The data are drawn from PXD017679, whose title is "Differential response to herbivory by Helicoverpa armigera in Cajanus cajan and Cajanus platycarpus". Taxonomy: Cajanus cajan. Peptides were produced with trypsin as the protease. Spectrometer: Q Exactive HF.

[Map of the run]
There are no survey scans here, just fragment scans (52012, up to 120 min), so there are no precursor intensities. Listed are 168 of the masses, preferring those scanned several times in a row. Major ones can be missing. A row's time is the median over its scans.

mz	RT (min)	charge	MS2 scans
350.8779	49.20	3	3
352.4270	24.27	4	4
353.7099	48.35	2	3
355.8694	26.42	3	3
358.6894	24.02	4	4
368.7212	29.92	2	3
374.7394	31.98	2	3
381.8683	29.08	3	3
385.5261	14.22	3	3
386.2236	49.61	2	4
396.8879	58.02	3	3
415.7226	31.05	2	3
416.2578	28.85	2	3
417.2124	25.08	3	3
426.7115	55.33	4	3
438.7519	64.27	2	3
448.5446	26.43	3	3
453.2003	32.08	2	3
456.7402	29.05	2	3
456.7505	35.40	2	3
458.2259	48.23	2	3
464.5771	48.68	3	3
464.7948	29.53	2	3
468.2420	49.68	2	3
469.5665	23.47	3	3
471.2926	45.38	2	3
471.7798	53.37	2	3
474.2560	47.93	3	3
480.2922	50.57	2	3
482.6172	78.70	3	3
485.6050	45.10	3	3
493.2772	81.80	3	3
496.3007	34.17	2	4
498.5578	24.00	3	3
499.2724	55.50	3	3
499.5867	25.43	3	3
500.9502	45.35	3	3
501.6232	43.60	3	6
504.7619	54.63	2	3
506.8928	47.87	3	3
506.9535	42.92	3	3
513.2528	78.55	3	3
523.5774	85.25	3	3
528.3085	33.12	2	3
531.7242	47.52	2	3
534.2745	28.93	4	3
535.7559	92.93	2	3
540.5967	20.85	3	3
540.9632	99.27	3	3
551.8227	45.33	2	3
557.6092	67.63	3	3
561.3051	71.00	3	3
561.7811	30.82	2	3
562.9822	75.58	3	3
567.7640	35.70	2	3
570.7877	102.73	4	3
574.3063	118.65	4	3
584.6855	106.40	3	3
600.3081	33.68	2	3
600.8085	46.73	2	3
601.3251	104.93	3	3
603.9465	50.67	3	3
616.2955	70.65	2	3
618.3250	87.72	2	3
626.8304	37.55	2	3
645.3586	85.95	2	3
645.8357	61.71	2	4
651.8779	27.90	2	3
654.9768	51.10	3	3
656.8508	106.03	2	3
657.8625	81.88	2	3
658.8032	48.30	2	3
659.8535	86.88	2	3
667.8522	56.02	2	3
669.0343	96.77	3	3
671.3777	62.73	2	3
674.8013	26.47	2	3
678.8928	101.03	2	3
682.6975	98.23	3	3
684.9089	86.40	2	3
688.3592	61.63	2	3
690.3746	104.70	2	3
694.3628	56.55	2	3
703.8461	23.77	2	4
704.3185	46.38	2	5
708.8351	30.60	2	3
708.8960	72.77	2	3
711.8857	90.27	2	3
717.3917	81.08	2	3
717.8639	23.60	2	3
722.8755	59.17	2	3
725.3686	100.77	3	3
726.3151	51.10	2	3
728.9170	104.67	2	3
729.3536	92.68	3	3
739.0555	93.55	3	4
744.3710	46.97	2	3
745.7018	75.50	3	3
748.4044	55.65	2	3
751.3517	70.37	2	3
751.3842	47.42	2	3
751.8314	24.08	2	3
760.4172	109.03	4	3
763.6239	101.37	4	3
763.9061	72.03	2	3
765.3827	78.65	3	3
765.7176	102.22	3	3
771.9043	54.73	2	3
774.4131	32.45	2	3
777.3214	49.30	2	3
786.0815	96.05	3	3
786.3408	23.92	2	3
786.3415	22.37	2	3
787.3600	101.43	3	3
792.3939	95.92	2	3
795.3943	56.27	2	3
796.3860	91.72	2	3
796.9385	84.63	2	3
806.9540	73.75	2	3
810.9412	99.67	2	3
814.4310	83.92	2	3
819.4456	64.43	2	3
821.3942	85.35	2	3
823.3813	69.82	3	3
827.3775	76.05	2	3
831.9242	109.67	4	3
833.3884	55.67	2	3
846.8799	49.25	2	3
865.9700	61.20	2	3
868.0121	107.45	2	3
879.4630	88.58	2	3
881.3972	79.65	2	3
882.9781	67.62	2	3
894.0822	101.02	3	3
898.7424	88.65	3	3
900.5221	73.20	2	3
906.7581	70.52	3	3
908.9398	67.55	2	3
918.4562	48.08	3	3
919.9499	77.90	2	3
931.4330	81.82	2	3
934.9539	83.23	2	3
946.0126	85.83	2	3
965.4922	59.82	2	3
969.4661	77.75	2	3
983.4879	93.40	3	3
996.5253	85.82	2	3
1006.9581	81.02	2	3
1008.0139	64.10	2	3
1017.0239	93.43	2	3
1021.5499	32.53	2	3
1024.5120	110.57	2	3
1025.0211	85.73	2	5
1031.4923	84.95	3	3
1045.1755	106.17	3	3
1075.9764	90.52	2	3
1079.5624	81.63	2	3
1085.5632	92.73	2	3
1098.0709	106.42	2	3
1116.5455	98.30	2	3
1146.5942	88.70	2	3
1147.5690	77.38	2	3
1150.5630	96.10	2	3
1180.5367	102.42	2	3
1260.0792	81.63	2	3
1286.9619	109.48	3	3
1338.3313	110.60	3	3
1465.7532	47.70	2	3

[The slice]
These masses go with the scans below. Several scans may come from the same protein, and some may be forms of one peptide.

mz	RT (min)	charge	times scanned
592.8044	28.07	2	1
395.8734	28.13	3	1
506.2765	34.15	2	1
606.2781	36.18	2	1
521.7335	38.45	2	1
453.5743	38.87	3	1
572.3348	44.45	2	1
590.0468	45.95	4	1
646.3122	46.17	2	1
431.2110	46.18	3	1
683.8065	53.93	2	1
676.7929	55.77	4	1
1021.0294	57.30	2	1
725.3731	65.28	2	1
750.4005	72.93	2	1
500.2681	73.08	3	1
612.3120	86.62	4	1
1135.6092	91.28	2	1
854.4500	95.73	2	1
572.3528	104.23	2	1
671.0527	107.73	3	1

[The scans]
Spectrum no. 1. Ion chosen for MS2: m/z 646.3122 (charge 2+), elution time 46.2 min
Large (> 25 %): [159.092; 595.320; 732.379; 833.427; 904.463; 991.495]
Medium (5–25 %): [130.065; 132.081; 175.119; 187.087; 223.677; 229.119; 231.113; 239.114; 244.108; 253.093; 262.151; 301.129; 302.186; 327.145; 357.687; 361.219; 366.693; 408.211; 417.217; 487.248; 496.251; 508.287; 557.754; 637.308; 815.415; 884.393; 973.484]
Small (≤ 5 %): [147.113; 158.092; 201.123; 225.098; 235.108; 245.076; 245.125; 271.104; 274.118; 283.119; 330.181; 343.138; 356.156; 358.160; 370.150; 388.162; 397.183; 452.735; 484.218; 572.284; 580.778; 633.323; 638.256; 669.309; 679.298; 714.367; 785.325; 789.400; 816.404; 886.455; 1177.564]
What each peak is: immonium W (159.092) | y7 (833.427) | y9 (991.495) | y5 (595.320) | y6 (732.379) | y8 (904.463) | y2 (262.151) | y6 2+ (366.693) | y1 (175.119) | y9 2+ (496.251) | y4 (508.287) | y9-H2O (973.484) | y7 2+ (417.217) | b3 (301.129) | p-H2O 2+ (637.308) | y9-H2O 2+ (487.248) | TH internal (239.114) | y3 (361.219) | GW internal (244.108) | y6-H2O 2+ (357.687) | y7-H2O (815.415) | y7-H2O 2+ (408.211) | y10-NH3 2+ (580.778) | WS internal (274.118) | b4 (388.162) | y8 2+ (452.735) | y1-NH3 (158.092) | b3-H2O (283.119) | SF internal (235.108) | y6-H2O (714.367) | SATH internal (397.183) | HS internal (225.098) | y2-NH3 (245.125) | b4-H2O (370.150) | b7-H2O (679.298) | y8-H2O (886.455) | y7-NH3 (816.404)
ID: GGWSATHSFVSR 99%

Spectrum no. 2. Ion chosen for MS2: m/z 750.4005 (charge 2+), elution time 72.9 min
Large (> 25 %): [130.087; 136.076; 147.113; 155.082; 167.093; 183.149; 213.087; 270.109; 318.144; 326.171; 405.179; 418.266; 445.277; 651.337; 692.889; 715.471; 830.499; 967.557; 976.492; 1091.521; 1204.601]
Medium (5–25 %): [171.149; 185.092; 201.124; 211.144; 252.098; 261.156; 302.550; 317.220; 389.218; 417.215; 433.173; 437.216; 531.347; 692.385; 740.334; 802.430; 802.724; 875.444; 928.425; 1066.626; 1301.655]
What each peak is: y9 (967.557) | PGY internal (318.144) | immonium Y (136.076) | y1-NH3 (130.087) | b3 (270.109) | y8 (830.499) | y7 (715.471) | y4 (418.266) | y1 (147.113) | PG internal (155.082) | b2 (213.087) | y13 2+ iso1 (692.889) | a4 (405.179) | y13 2+ (692.385) | a2 (185.092) | y3 (317.220) | b3-H2O (252.098) | HDAL internal (437.216) | y10 (1066.626) | b4 (433.173) | PGYV internal (417.215) | y5 (531.347)
ID: DPGYVHDALLTGLK isolated at M+1 99%

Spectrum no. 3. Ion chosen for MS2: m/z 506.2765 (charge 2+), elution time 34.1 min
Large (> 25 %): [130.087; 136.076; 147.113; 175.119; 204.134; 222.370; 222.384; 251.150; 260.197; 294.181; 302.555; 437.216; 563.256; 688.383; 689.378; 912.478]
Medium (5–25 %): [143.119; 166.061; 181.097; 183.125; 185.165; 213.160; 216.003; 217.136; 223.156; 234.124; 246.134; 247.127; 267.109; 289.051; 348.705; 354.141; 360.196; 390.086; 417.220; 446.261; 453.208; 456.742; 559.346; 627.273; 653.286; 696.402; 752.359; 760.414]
What each peak is: y1 (147.113) | y2 (260.197) | y1-NH3 (130.087) | EHLG internal (437.216) | y8 (912.478) | y4 (446.261) | y5 (559.346) | b7 (752.359) | SEH internal (354.141) | y6 (696.402) | y8 2+ (456.742) | y6 2+ (348.705) | b4 (453.208)
ID: VSEHLGEIK 90%

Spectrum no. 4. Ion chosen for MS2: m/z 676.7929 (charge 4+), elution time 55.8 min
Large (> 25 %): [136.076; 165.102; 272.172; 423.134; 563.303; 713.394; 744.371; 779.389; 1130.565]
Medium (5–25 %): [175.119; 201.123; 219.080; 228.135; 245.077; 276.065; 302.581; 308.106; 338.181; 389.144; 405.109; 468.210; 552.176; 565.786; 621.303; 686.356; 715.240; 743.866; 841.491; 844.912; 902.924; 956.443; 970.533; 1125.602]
What each peak is: y6 (713.394) | y2 (272.172) | immonium Y (136.076) | y13 2+ (779.389) | y9 (1130.565) | y12 2+ iso1 (744.371) | b3 (423.134) | b4 (552.176) | y7 (841.491) | y1 (175.119) | y10-NH3 2+ (621.303) | y8 (970.533) | y11 2+ (686.356) | y14 2+ (844.912) | b2 (308.106) | y9 2+ (565.786) | y12 2+ (743.866) | b5 (715.240) | C[Carbamidomethyl]DE internal (405.109) | C[Carbamidomethyl]D internal (276.065) | DE internal (245.077)
ID: FC[Carbamidomethyl]DEYNADMADLQC[Carbamidomethyl]EKPSKEPR isolated at M+1 99%

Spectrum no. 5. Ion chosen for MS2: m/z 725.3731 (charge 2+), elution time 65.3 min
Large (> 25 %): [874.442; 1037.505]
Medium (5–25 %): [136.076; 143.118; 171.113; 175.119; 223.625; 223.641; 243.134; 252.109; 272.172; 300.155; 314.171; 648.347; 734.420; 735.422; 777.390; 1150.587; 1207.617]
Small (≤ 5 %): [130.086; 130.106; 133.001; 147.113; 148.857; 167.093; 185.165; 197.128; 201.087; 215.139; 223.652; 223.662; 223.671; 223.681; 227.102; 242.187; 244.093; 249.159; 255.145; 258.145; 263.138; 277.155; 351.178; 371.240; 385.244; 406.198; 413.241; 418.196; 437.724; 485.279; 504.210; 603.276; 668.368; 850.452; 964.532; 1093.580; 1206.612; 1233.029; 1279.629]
What each peak is: y7 (874.442) | y8 (1037.505) | b3 (300.155) | b2 (171.113) | immonium Y (136.076) | y5 (648.347) | y9 (1150.587) | AEL internal (314.171) | a2 (143.118) | y2 (272.172) | EL internal (243.134) | y1 (175.119) | y6 (777.390) | PEYN internal (504.210) | y2-NH3 (255.145) | AE internal (201.087) | LY-CO internal (249.159) | y10 (1279.629) | b4 (413.241) | VP internal (197.128) | y3 (371.240) | a4 (385.244) | y4 (485.279) | PEYNV internal (603.276) | EL-CO internal (215.139) | LY internal (277.155) | y7 2+ (437.724) | PE internal (227.102) | ELY internal (406.198)
ID: VAELYPEYNVPR 99%

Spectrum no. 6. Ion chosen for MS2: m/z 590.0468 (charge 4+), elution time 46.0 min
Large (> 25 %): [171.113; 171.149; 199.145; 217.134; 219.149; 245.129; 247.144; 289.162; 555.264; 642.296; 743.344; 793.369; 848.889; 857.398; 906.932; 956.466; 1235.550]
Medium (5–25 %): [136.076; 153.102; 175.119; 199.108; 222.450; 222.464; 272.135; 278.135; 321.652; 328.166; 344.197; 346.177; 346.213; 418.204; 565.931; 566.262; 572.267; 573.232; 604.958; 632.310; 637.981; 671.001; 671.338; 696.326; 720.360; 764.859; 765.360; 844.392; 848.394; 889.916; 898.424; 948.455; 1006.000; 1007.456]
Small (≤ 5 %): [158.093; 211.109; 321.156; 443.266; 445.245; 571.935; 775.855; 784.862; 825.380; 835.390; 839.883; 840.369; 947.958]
What each peak is: y14 2+ (857.398) | y13 2+ (793.369) | y15 2+ (906.932) | FV-CO internal (219.149) | y16 2+ (956.466) | PF-CO internal (217.134) | FV internal (247.144) | VV-CO internal (171.149) | a2 (171.113) | PF internal (245.129) | y2 (289.162) | y10 (1235.550) | y14-NH3 2+ (848.889) | y5 (642.296) | y6 (743.344) | VV internal (199.145) | y4 (555.264) | b2 (199.108) | y1 (175.119) | y3 (418.204) | b3 (346.177) | y4 2+ (278.135) | FVV internal (346.213) | PFV internal (344.197) | y15 3+ (604.958) | y16 3+ (637.981) | y7 (844.392) | y14-H2O 2+ (848.394) | y11 2+ (696.326) | y17 2+ (1006.000) | y15-NH3 2+ (898.424) | b3-H2O (328.166) | y12 2+ iso1 (765.360) | y12 2+ (764.859) | y14 3+ iso1 (572.267) | y2-NH3 (272.135) | immonium Y (136.076) | y17 3+ iso1 (671.338) | y8 (1007.456) | y5 2+ (321.652) | y16-NH3 2+ iso1 (948.455) | y17 3+ (671.001) | y13-NH3 2+ (784.862) | b4 (445.245) | y14 3+ (571.935) | PFVV internal (443.266) | y1-NH3 (158.093) | y16-NH3 2+ (947.958)
ID: TPFVVVQGHRPMYTTSHENR isolated at M+1 99%

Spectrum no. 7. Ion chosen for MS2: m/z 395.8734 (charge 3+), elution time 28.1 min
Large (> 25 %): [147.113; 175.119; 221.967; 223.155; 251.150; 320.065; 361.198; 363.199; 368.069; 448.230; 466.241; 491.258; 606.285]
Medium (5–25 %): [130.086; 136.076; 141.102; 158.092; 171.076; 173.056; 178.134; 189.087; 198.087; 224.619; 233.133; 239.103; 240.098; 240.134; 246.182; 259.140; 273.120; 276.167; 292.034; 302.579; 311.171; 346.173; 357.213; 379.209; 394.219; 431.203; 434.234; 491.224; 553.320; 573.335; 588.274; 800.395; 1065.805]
What each peak is: b2 (251.150) | y5 (491.258) | y3 (363.199) | y1 (175.119) | y6 (606.285) | b4-H2O (448.230) | b4 (466.241) | b3-H2O (361.198) | a2 (223.155) | b4-H2O 2+ (224.619) | y1-NH3 (158.092) | y6-H2O (588.274) | b3 (379.209) | y2 (276.167) | y4 (434.234) | ST internal (189.087) | y2-NH3 (259.140) | y3-NH3 (346.173) | DG internal (173.056) | ST-H2O internal (171.076)
ID: HLQSLDGASTR isolated at M+1 99%

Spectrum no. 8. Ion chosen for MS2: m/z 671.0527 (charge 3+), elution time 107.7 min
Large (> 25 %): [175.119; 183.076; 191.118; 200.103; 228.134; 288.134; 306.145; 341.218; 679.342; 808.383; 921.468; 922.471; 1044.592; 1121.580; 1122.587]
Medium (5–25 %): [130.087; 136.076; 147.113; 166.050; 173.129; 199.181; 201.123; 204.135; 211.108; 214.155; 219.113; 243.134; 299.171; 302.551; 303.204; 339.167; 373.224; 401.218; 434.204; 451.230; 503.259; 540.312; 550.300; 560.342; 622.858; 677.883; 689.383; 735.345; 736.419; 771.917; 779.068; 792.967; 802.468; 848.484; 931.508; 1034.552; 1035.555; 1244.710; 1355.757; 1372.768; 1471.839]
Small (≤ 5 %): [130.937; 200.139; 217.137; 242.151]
What each peak is: b2 (200.103) | VQL internal (341.218) | b2-NH3 (183.076) | y9 (1044.592) | y11 (1244.710) | y8 (931.508) | y12 (1372.768) | y3 (303.204) | y5 (560.342) | y14 2+ (792.967) | y6 (689.383) | y13 2+ (736.419) | b3 (299.171) | y12-H2O 2+ (677.883) | y7 (802.468) | y15-NH3 2+ (848.484) | y13 (1471.839) | y1 (147.113) | y11 2+ (622.858) | y2 (204.135) | b5 (540.312) | y1-NH3 (130.087)
ID: AQVQLVQSLLEIEKEVGK 99%

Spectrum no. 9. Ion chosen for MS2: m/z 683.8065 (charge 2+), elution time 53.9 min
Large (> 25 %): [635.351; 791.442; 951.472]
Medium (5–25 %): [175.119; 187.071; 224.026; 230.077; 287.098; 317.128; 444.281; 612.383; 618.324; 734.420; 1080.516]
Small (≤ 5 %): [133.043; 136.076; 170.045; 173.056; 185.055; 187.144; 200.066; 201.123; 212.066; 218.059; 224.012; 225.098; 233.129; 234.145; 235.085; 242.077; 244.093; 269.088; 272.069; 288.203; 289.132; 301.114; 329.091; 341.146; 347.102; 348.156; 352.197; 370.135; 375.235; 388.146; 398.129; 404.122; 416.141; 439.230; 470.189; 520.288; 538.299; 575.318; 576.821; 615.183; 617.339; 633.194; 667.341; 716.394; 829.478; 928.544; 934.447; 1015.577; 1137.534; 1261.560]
What each peak is: y5 (635.351) | y8 (951.472) | y7 (791.442) | y1 (175.119) | y5-NH3 (618.324) | GE internal (187.071) | y6 (734.420) | b4 (287.098) | y9 (1080.516) | b3 (230.077) | C[Carbamidomethyl]GV internal (317.128) | y4 (538.299) | y3 (375.235) | PYS internal (348.156) | y10 (1137.534) | b2 (173.056) | immonium C(cam) (133.043) | b5 (416.141) | C[Carbamidomethyl]G internal (218.059) | b7-H2O (615.183) | SL internal (201.123) | b5-H2O (398.129) | GGEC[Carbamidomethyl] internal (404.122) | y5-H2O (617.339) | immonium Y (136.076) | GEC[Carbamidomethyl]-H2O internal (329.091) | GGE internal (244.093) | y2 (288.203) | a5 (388.146) | GEC[Carbamidomethyl] internal (347.102) | y8-NH3 (934.447) | b7 (633.194) | GGGE internal (301.114) | y4-H2O (520.288) | b3-H2O (212.066) | b4-H2O (269.088)
ID: DGGGEC[Carbamidomethyl]GVPYSLR 99%
Likely interfering peptide: TLHSVLSGGAPLSK, charge 2, m/z 683.89; its peaks: y2 (234.145) | b3 (352.197) | b4 (439.230) | y4 (444.281) | y8 (716.394) | y9 (829.478) | y10 (928.544) | y11 (1015.577)

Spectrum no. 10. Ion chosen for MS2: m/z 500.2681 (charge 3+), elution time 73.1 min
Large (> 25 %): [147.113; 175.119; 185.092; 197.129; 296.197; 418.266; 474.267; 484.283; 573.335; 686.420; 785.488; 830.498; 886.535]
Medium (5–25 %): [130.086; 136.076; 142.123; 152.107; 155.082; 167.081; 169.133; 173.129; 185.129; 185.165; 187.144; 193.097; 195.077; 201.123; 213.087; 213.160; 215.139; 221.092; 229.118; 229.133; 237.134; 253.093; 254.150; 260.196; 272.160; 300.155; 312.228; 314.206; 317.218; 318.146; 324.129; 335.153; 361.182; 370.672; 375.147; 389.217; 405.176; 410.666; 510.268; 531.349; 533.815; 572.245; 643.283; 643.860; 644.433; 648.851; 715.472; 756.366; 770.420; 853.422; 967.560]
What each peak is: y8 (830.498) | y9 2+ (484.283) | y4 (418.266) | a2 (185.092) | y1 (147.113) | b6 2+ (335.153) | y1-NH3 (130.086) | y4-NH3 2+ (201.123) | y3 (317.218) | y7 (715.472) | immonium Y (136.076) | y9 (967.560) | y5 (531.349) | y6 (644.433) | PGY internal (318.146) | y12 2+ (643.860) | y6-NH3 2+ (314.206) | b2 (213.087) | DAL internal (300.155) | b2-H2O (195.077) | y10 2+ (533.815) | HDA internal (324.129) | LTG internal (272.160) | y2 (260.196) | LTG-H2O internal (254.150)
ID: DPGYVHDALLTGLK 99%
Likely interfering peptide: LTVIVLADR, charge 2, m/z 500.31; its peaks: y1 (175.119) | b2 (215.139) | y3 (361.182) | y4 (474.267) | y5 (573.335) | y6 (686.420) | y7 (785.488) | y8 (886.535)

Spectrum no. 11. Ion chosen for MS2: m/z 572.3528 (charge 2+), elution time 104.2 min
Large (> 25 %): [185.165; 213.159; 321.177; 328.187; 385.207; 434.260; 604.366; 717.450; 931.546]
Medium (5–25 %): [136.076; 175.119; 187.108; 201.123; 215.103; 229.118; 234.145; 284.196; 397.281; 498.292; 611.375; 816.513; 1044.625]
What each peak is: a2 (185.165) | y9 (931.546) | b3 (328.187) | y7 (717.450) | y6 (604.366) | b2 (213.159) | y3 (321.177) | DVLG internal (385.207) | y4 (434.260) | LGL internal (284.196) | DV-CO internal (187.108) | DV internal (215.103) | y10 (1044.625) | y8 (816.513) | LS internal (201.123) | LD internal (229.118) | y2 (234.145) | LGLL internal (397.281)
ID: VLDVLGLLSSK 99%

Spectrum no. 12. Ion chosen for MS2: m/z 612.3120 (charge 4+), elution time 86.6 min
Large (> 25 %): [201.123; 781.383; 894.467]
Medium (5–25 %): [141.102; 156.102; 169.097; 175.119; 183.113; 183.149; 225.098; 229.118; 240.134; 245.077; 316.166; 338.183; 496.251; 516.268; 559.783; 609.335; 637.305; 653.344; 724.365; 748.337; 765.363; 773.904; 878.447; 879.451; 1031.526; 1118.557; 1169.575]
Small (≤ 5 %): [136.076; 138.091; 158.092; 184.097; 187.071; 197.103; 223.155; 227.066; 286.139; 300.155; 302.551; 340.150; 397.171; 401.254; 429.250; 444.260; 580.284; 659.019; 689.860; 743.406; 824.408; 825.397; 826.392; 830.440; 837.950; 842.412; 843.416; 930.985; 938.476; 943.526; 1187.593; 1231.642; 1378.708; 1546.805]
What each peak is: none
ID: no confident match

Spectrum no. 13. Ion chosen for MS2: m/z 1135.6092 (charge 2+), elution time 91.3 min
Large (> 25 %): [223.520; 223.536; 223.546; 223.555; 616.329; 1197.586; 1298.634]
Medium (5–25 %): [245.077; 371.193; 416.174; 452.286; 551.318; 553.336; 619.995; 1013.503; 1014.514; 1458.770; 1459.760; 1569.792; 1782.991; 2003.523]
What each peak is: y11 (1197.586) | y6 (616.329) | y12 (1298.634) | y9 iso1 (1014.514) | y15 (1569.792) | y9 (1013.503)
ID: VVLTSSISAITPSPNWPSDVAK isolated at M+1 60%

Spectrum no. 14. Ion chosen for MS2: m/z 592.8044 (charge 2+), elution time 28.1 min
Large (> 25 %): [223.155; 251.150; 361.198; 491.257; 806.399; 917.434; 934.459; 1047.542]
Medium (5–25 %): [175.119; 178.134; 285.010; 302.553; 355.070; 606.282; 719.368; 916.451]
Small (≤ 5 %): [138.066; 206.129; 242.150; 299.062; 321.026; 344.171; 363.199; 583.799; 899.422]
What each peak is: y9 (934.459) | a2 (223.155) | y5 (491.257) | b2 (251.150) | y10 (1047.542) | y8 (806.399) | y9-NH3 (917.434) | b3-H2O (361.198) | y9-H2O (916.451) | y6 (606.282) | y1 (175.119) | y7 (719.368) | p-H2O 2+ (583.799) | y3 (363.199) | LQ internal (242.150)
ID: HLQSLDGASTR 99%

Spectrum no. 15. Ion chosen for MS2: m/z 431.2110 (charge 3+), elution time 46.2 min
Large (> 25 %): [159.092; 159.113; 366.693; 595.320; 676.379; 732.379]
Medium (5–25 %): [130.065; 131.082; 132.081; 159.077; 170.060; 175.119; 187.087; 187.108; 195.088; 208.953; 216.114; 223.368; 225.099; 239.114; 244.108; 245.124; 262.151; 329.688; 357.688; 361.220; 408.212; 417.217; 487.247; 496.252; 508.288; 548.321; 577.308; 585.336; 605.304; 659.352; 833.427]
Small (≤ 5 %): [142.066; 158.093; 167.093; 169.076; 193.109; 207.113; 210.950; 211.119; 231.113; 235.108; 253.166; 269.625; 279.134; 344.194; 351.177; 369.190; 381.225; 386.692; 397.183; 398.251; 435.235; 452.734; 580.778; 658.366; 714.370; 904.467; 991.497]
Same neutral mass as scan 1, in a different charge state and at about the same time. The peaks in common include scan 1's y6, y6 2+, y7, y7 2+, y8, y8 2+, y9 and y9 2+.
What each peak is: immonium W (159.092) | y5 (595.320) | y6 2+ (366.693) | VS-CO internal (159.113) | y6 (732.379) | y4 (508.288) | y9 2+ (496.252) | y6-H2O 2+ (357.688) | y7 (833.427) | y1 (175.119) | y7 2+ (417.217) | y2 (262.151) | y3 (361.220) | TH internal (239.114) | y9-H2O 2+ (487.247) | SA-CO internal (131.082) | GW-CO internal (216.114) | y7-H2O 2+ (408.212) | SA internal (159.077) | y2-NH3 (245.124) | y5-H2O (577.308) | VS internal (187.108) | GW internal (244.108) | HS internal (225.099) | y8 2+ (452.734) | y6-H2O (714.370) | SATH internal (397.183) | SF internal (235.108) | y9 (991.497) | y8 (904.467) | y1-NH3 (158.093) | y10-NH3 2+ (580.778) | SF-CO internal (207.113) | TH-CO internal (211.119) | y3-NH3 (344.194)
ID: GGWSATHSFVSR 99%

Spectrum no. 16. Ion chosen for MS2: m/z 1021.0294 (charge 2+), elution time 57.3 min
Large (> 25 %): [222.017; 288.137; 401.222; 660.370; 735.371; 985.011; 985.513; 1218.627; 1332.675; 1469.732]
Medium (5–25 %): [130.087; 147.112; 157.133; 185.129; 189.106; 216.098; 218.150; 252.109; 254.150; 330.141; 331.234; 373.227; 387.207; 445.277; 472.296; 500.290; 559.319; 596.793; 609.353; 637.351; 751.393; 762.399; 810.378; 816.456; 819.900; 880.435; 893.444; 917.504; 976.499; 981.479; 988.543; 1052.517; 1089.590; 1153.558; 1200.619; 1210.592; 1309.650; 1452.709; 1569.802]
What each peak is: none
ID: unassigned

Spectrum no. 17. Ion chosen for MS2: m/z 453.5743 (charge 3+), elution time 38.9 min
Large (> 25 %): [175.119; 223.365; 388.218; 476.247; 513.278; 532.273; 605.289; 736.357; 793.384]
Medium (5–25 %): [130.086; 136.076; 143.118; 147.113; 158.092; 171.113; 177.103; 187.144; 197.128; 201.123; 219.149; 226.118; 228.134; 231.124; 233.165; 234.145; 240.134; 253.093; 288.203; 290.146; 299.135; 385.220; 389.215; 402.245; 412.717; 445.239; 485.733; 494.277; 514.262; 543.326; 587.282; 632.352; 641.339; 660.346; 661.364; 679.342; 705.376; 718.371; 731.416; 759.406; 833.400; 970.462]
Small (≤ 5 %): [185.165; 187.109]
What each peak is: y1 (175.119) | y4 (476.247) | y5 (605.289) | y7 (833.400) | y6 (718.371) | y8 (970.462) | y8 2+ (485.733) | a2 (233.165) | y1-NH3 (158.092) | b5 (641.339) | y2 (290.146) | y5-H2O (587.282) | y3 (389.215)
ID: FLKHDLESVDR 99%

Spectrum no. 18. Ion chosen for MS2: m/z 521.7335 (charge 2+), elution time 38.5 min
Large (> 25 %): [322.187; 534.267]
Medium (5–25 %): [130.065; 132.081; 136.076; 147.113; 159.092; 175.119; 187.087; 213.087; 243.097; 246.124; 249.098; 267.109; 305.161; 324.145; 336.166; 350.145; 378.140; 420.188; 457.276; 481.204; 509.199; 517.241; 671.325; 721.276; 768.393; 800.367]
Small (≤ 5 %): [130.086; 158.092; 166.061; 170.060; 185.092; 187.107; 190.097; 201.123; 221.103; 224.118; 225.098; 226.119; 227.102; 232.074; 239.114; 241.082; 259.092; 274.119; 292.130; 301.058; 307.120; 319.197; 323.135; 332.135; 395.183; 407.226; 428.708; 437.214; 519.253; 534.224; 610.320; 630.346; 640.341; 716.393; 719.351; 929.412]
What each peak is: y2 (322.187) | y4 (534.267) | y1 (175.119) | y5 (671.325) | b4 (509.199) | b2 (243.097) | EH internal (267.109) | y4-NH3 (517.241) | y5 2+ (336.166) | PD internal (213.087) | EH-H2O internal (249.098) | b6 (721.276) | y2-NH3 (305.161) | y6 (800.367) | a4 (481.204) | HPD internal (350.145) | y3-NH3 (420.188) | EE internal (259.092) | y3 (437.214) | y7 (929.412) | y1-NH3 (158.092) | EE-H2O internal (241.082) | PD-CO internal (185.092) | EH-CO internal (239.114)
ID: [Acetyl]-AEEHPDFR 99%

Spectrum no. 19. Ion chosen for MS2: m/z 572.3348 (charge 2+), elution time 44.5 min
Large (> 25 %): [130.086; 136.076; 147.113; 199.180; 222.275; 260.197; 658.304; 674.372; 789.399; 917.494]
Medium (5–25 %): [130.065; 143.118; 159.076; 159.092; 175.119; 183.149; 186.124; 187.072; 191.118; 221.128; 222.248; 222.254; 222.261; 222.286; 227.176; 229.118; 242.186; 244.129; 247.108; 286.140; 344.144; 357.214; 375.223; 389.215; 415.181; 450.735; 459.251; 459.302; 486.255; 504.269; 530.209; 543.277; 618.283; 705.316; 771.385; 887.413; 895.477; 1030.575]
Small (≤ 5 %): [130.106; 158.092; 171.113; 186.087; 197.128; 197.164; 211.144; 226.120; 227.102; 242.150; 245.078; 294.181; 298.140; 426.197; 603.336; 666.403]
What each peak is: y8 (917.494) | y7 (789.399) | a2 (199.180) | y2 (260.197) | y1 (147.113) | y6 (674.372) | y1-NH3 (130.086) | y7-H2O (771.385) | y8 2+ (459.251) | DAV internal (286.140) | b2 (227.176) | y4 (504.269) | y2-H2O (242.186) | y9 (1030.575) | y3 (375.223) | DA internal (187.072) | VED internal (344.144) | KD internal (244.129) | DA-CO internal (159.076) | y4-H2O (486.255) | y3-H2O (357.214) | DAVE internal (415.181) | VE internal (229.118) | y8-NH3 2+ (450.735) | AV-CO internal (143.118) | y5 (603.336) | AV internal (171.113) | ED internal (245.078)
ID: IIKDAVEDLK 99%

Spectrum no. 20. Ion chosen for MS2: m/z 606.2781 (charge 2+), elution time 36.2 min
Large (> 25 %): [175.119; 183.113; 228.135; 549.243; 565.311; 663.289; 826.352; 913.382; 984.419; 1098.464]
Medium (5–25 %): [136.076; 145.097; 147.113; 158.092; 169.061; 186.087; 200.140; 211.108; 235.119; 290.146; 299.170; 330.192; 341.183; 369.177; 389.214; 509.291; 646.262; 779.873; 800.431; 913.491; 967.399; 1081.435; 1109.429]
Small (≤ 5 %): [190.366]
What each peak is: none
ID: not identified

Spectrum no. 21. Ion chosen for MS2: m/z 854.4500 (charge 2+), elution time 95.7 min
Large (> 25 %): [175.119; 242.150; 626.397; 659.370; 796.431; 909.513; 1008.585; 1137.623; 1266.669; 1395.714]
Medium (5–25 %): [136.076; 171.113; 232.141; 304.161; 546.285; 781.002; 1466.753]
What each peak is: none
ID: no confident match

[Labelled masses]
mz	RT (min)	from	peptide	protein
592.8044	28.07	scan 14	HLQSLDGASTR	Dihydroflavonol-4-reductase (A0A151U0Y8)
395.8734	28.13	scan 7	HLQSLDGASTR isolated at M+1	Dihydroflavonol-4-reductase (A0A151U0Y8)
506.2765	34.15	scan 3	VSEHLGEIK	cysteine--tRNA ligase (A0A151U7E6)
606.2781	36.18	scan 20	unknown	-
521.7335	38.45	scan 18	[Acetyl]-AEEHPDFR	cysteine--tRNA ligase (A0A151U7E6)
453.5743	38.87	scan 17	FLKHDLESVDR	Purple acid phosphatase (A0A151UAS9)
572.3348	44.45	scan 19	IIKDAVEDLK	Dihydroflavonol-4-reductase (A0A151U0Y8)
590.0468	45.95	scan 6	TPFVVVQGHRPMYTTSHENR isolated at M+1	Purple acid phosphatase (A0A151UAS9)
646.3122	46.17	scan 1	GGWSATHSFVSR	Purple acid phosphatase (A0A151UAS9)
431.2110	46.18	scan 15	GGWSATHSFVSR	Purple acid phosphatase (A0A151UAS9)
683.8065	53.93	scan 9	DGGGEC[Carbamidomethyl]GVPYSLR	Purple acid phosphatase (A0A151UAS9)
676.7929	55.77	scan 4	FC[Carbamidomethyl]DEYNADMADLQC[Carbamidomethyl]EKPSKEPR isolated at M+1	cysteine--tRNA ligase (A0A151U7E6)
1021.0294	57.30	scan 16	unknown	-
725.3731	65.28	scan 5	VAELYPEYNVPR	Dihydroflavonol-4-reductase (A0A151U0Y8)
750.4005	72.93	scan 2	DPGYVHDALLTGLK isolated at M+1	Purple acid phosphatase (A0A151UAS9)
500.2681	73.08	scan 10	DPGYVHDALLTGLK	Purple acid phosphatase (A0A151UAS9)
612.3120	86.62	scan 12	unknown	-
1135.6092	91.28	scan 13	VVLTSSISAITPSPNWPSDVAK isolated at M+1 (uncertain)	Dihydroflavonol-4-reductase (A0A151U0Y8), if the peptide is right
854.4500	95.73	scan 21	unknown	-
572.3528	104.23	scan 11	VLDVLGLLSSK	cysteine--tRNA ligase (A0A151U7E6)
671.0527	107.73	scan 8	AQVQLVQSLLEIEKEVGK	cysteine--tRNA ligase (A0A151U7E6)

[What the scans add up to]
- Scans 1, 2, 6, 9, 10, 15 and 17: 5 peptides of Purple acid phosphatase (KK1_020667, A0A151UAS9). These scans cover residues 53-66, 80-91, 201-213, 263-273 and 276-295 of its 502 residues.
- Scans 3, 4, 8, 11 and 18: 5 peptides of cysteine--tRNA ligase (KK1_007852, A0A151U7E6). These scans cover residues 2-9, 98-128 and 407-435 of its 538 residues.
- Scans 5, 7, 14 and 19: 3 peptides of Dihydroflavonol-4-reductase (KK1_005512, A0A151U0Y8). These scans cover residues 46-56, 264-275 and 307-316 of its 322 residues. Scan 13 may belong here too.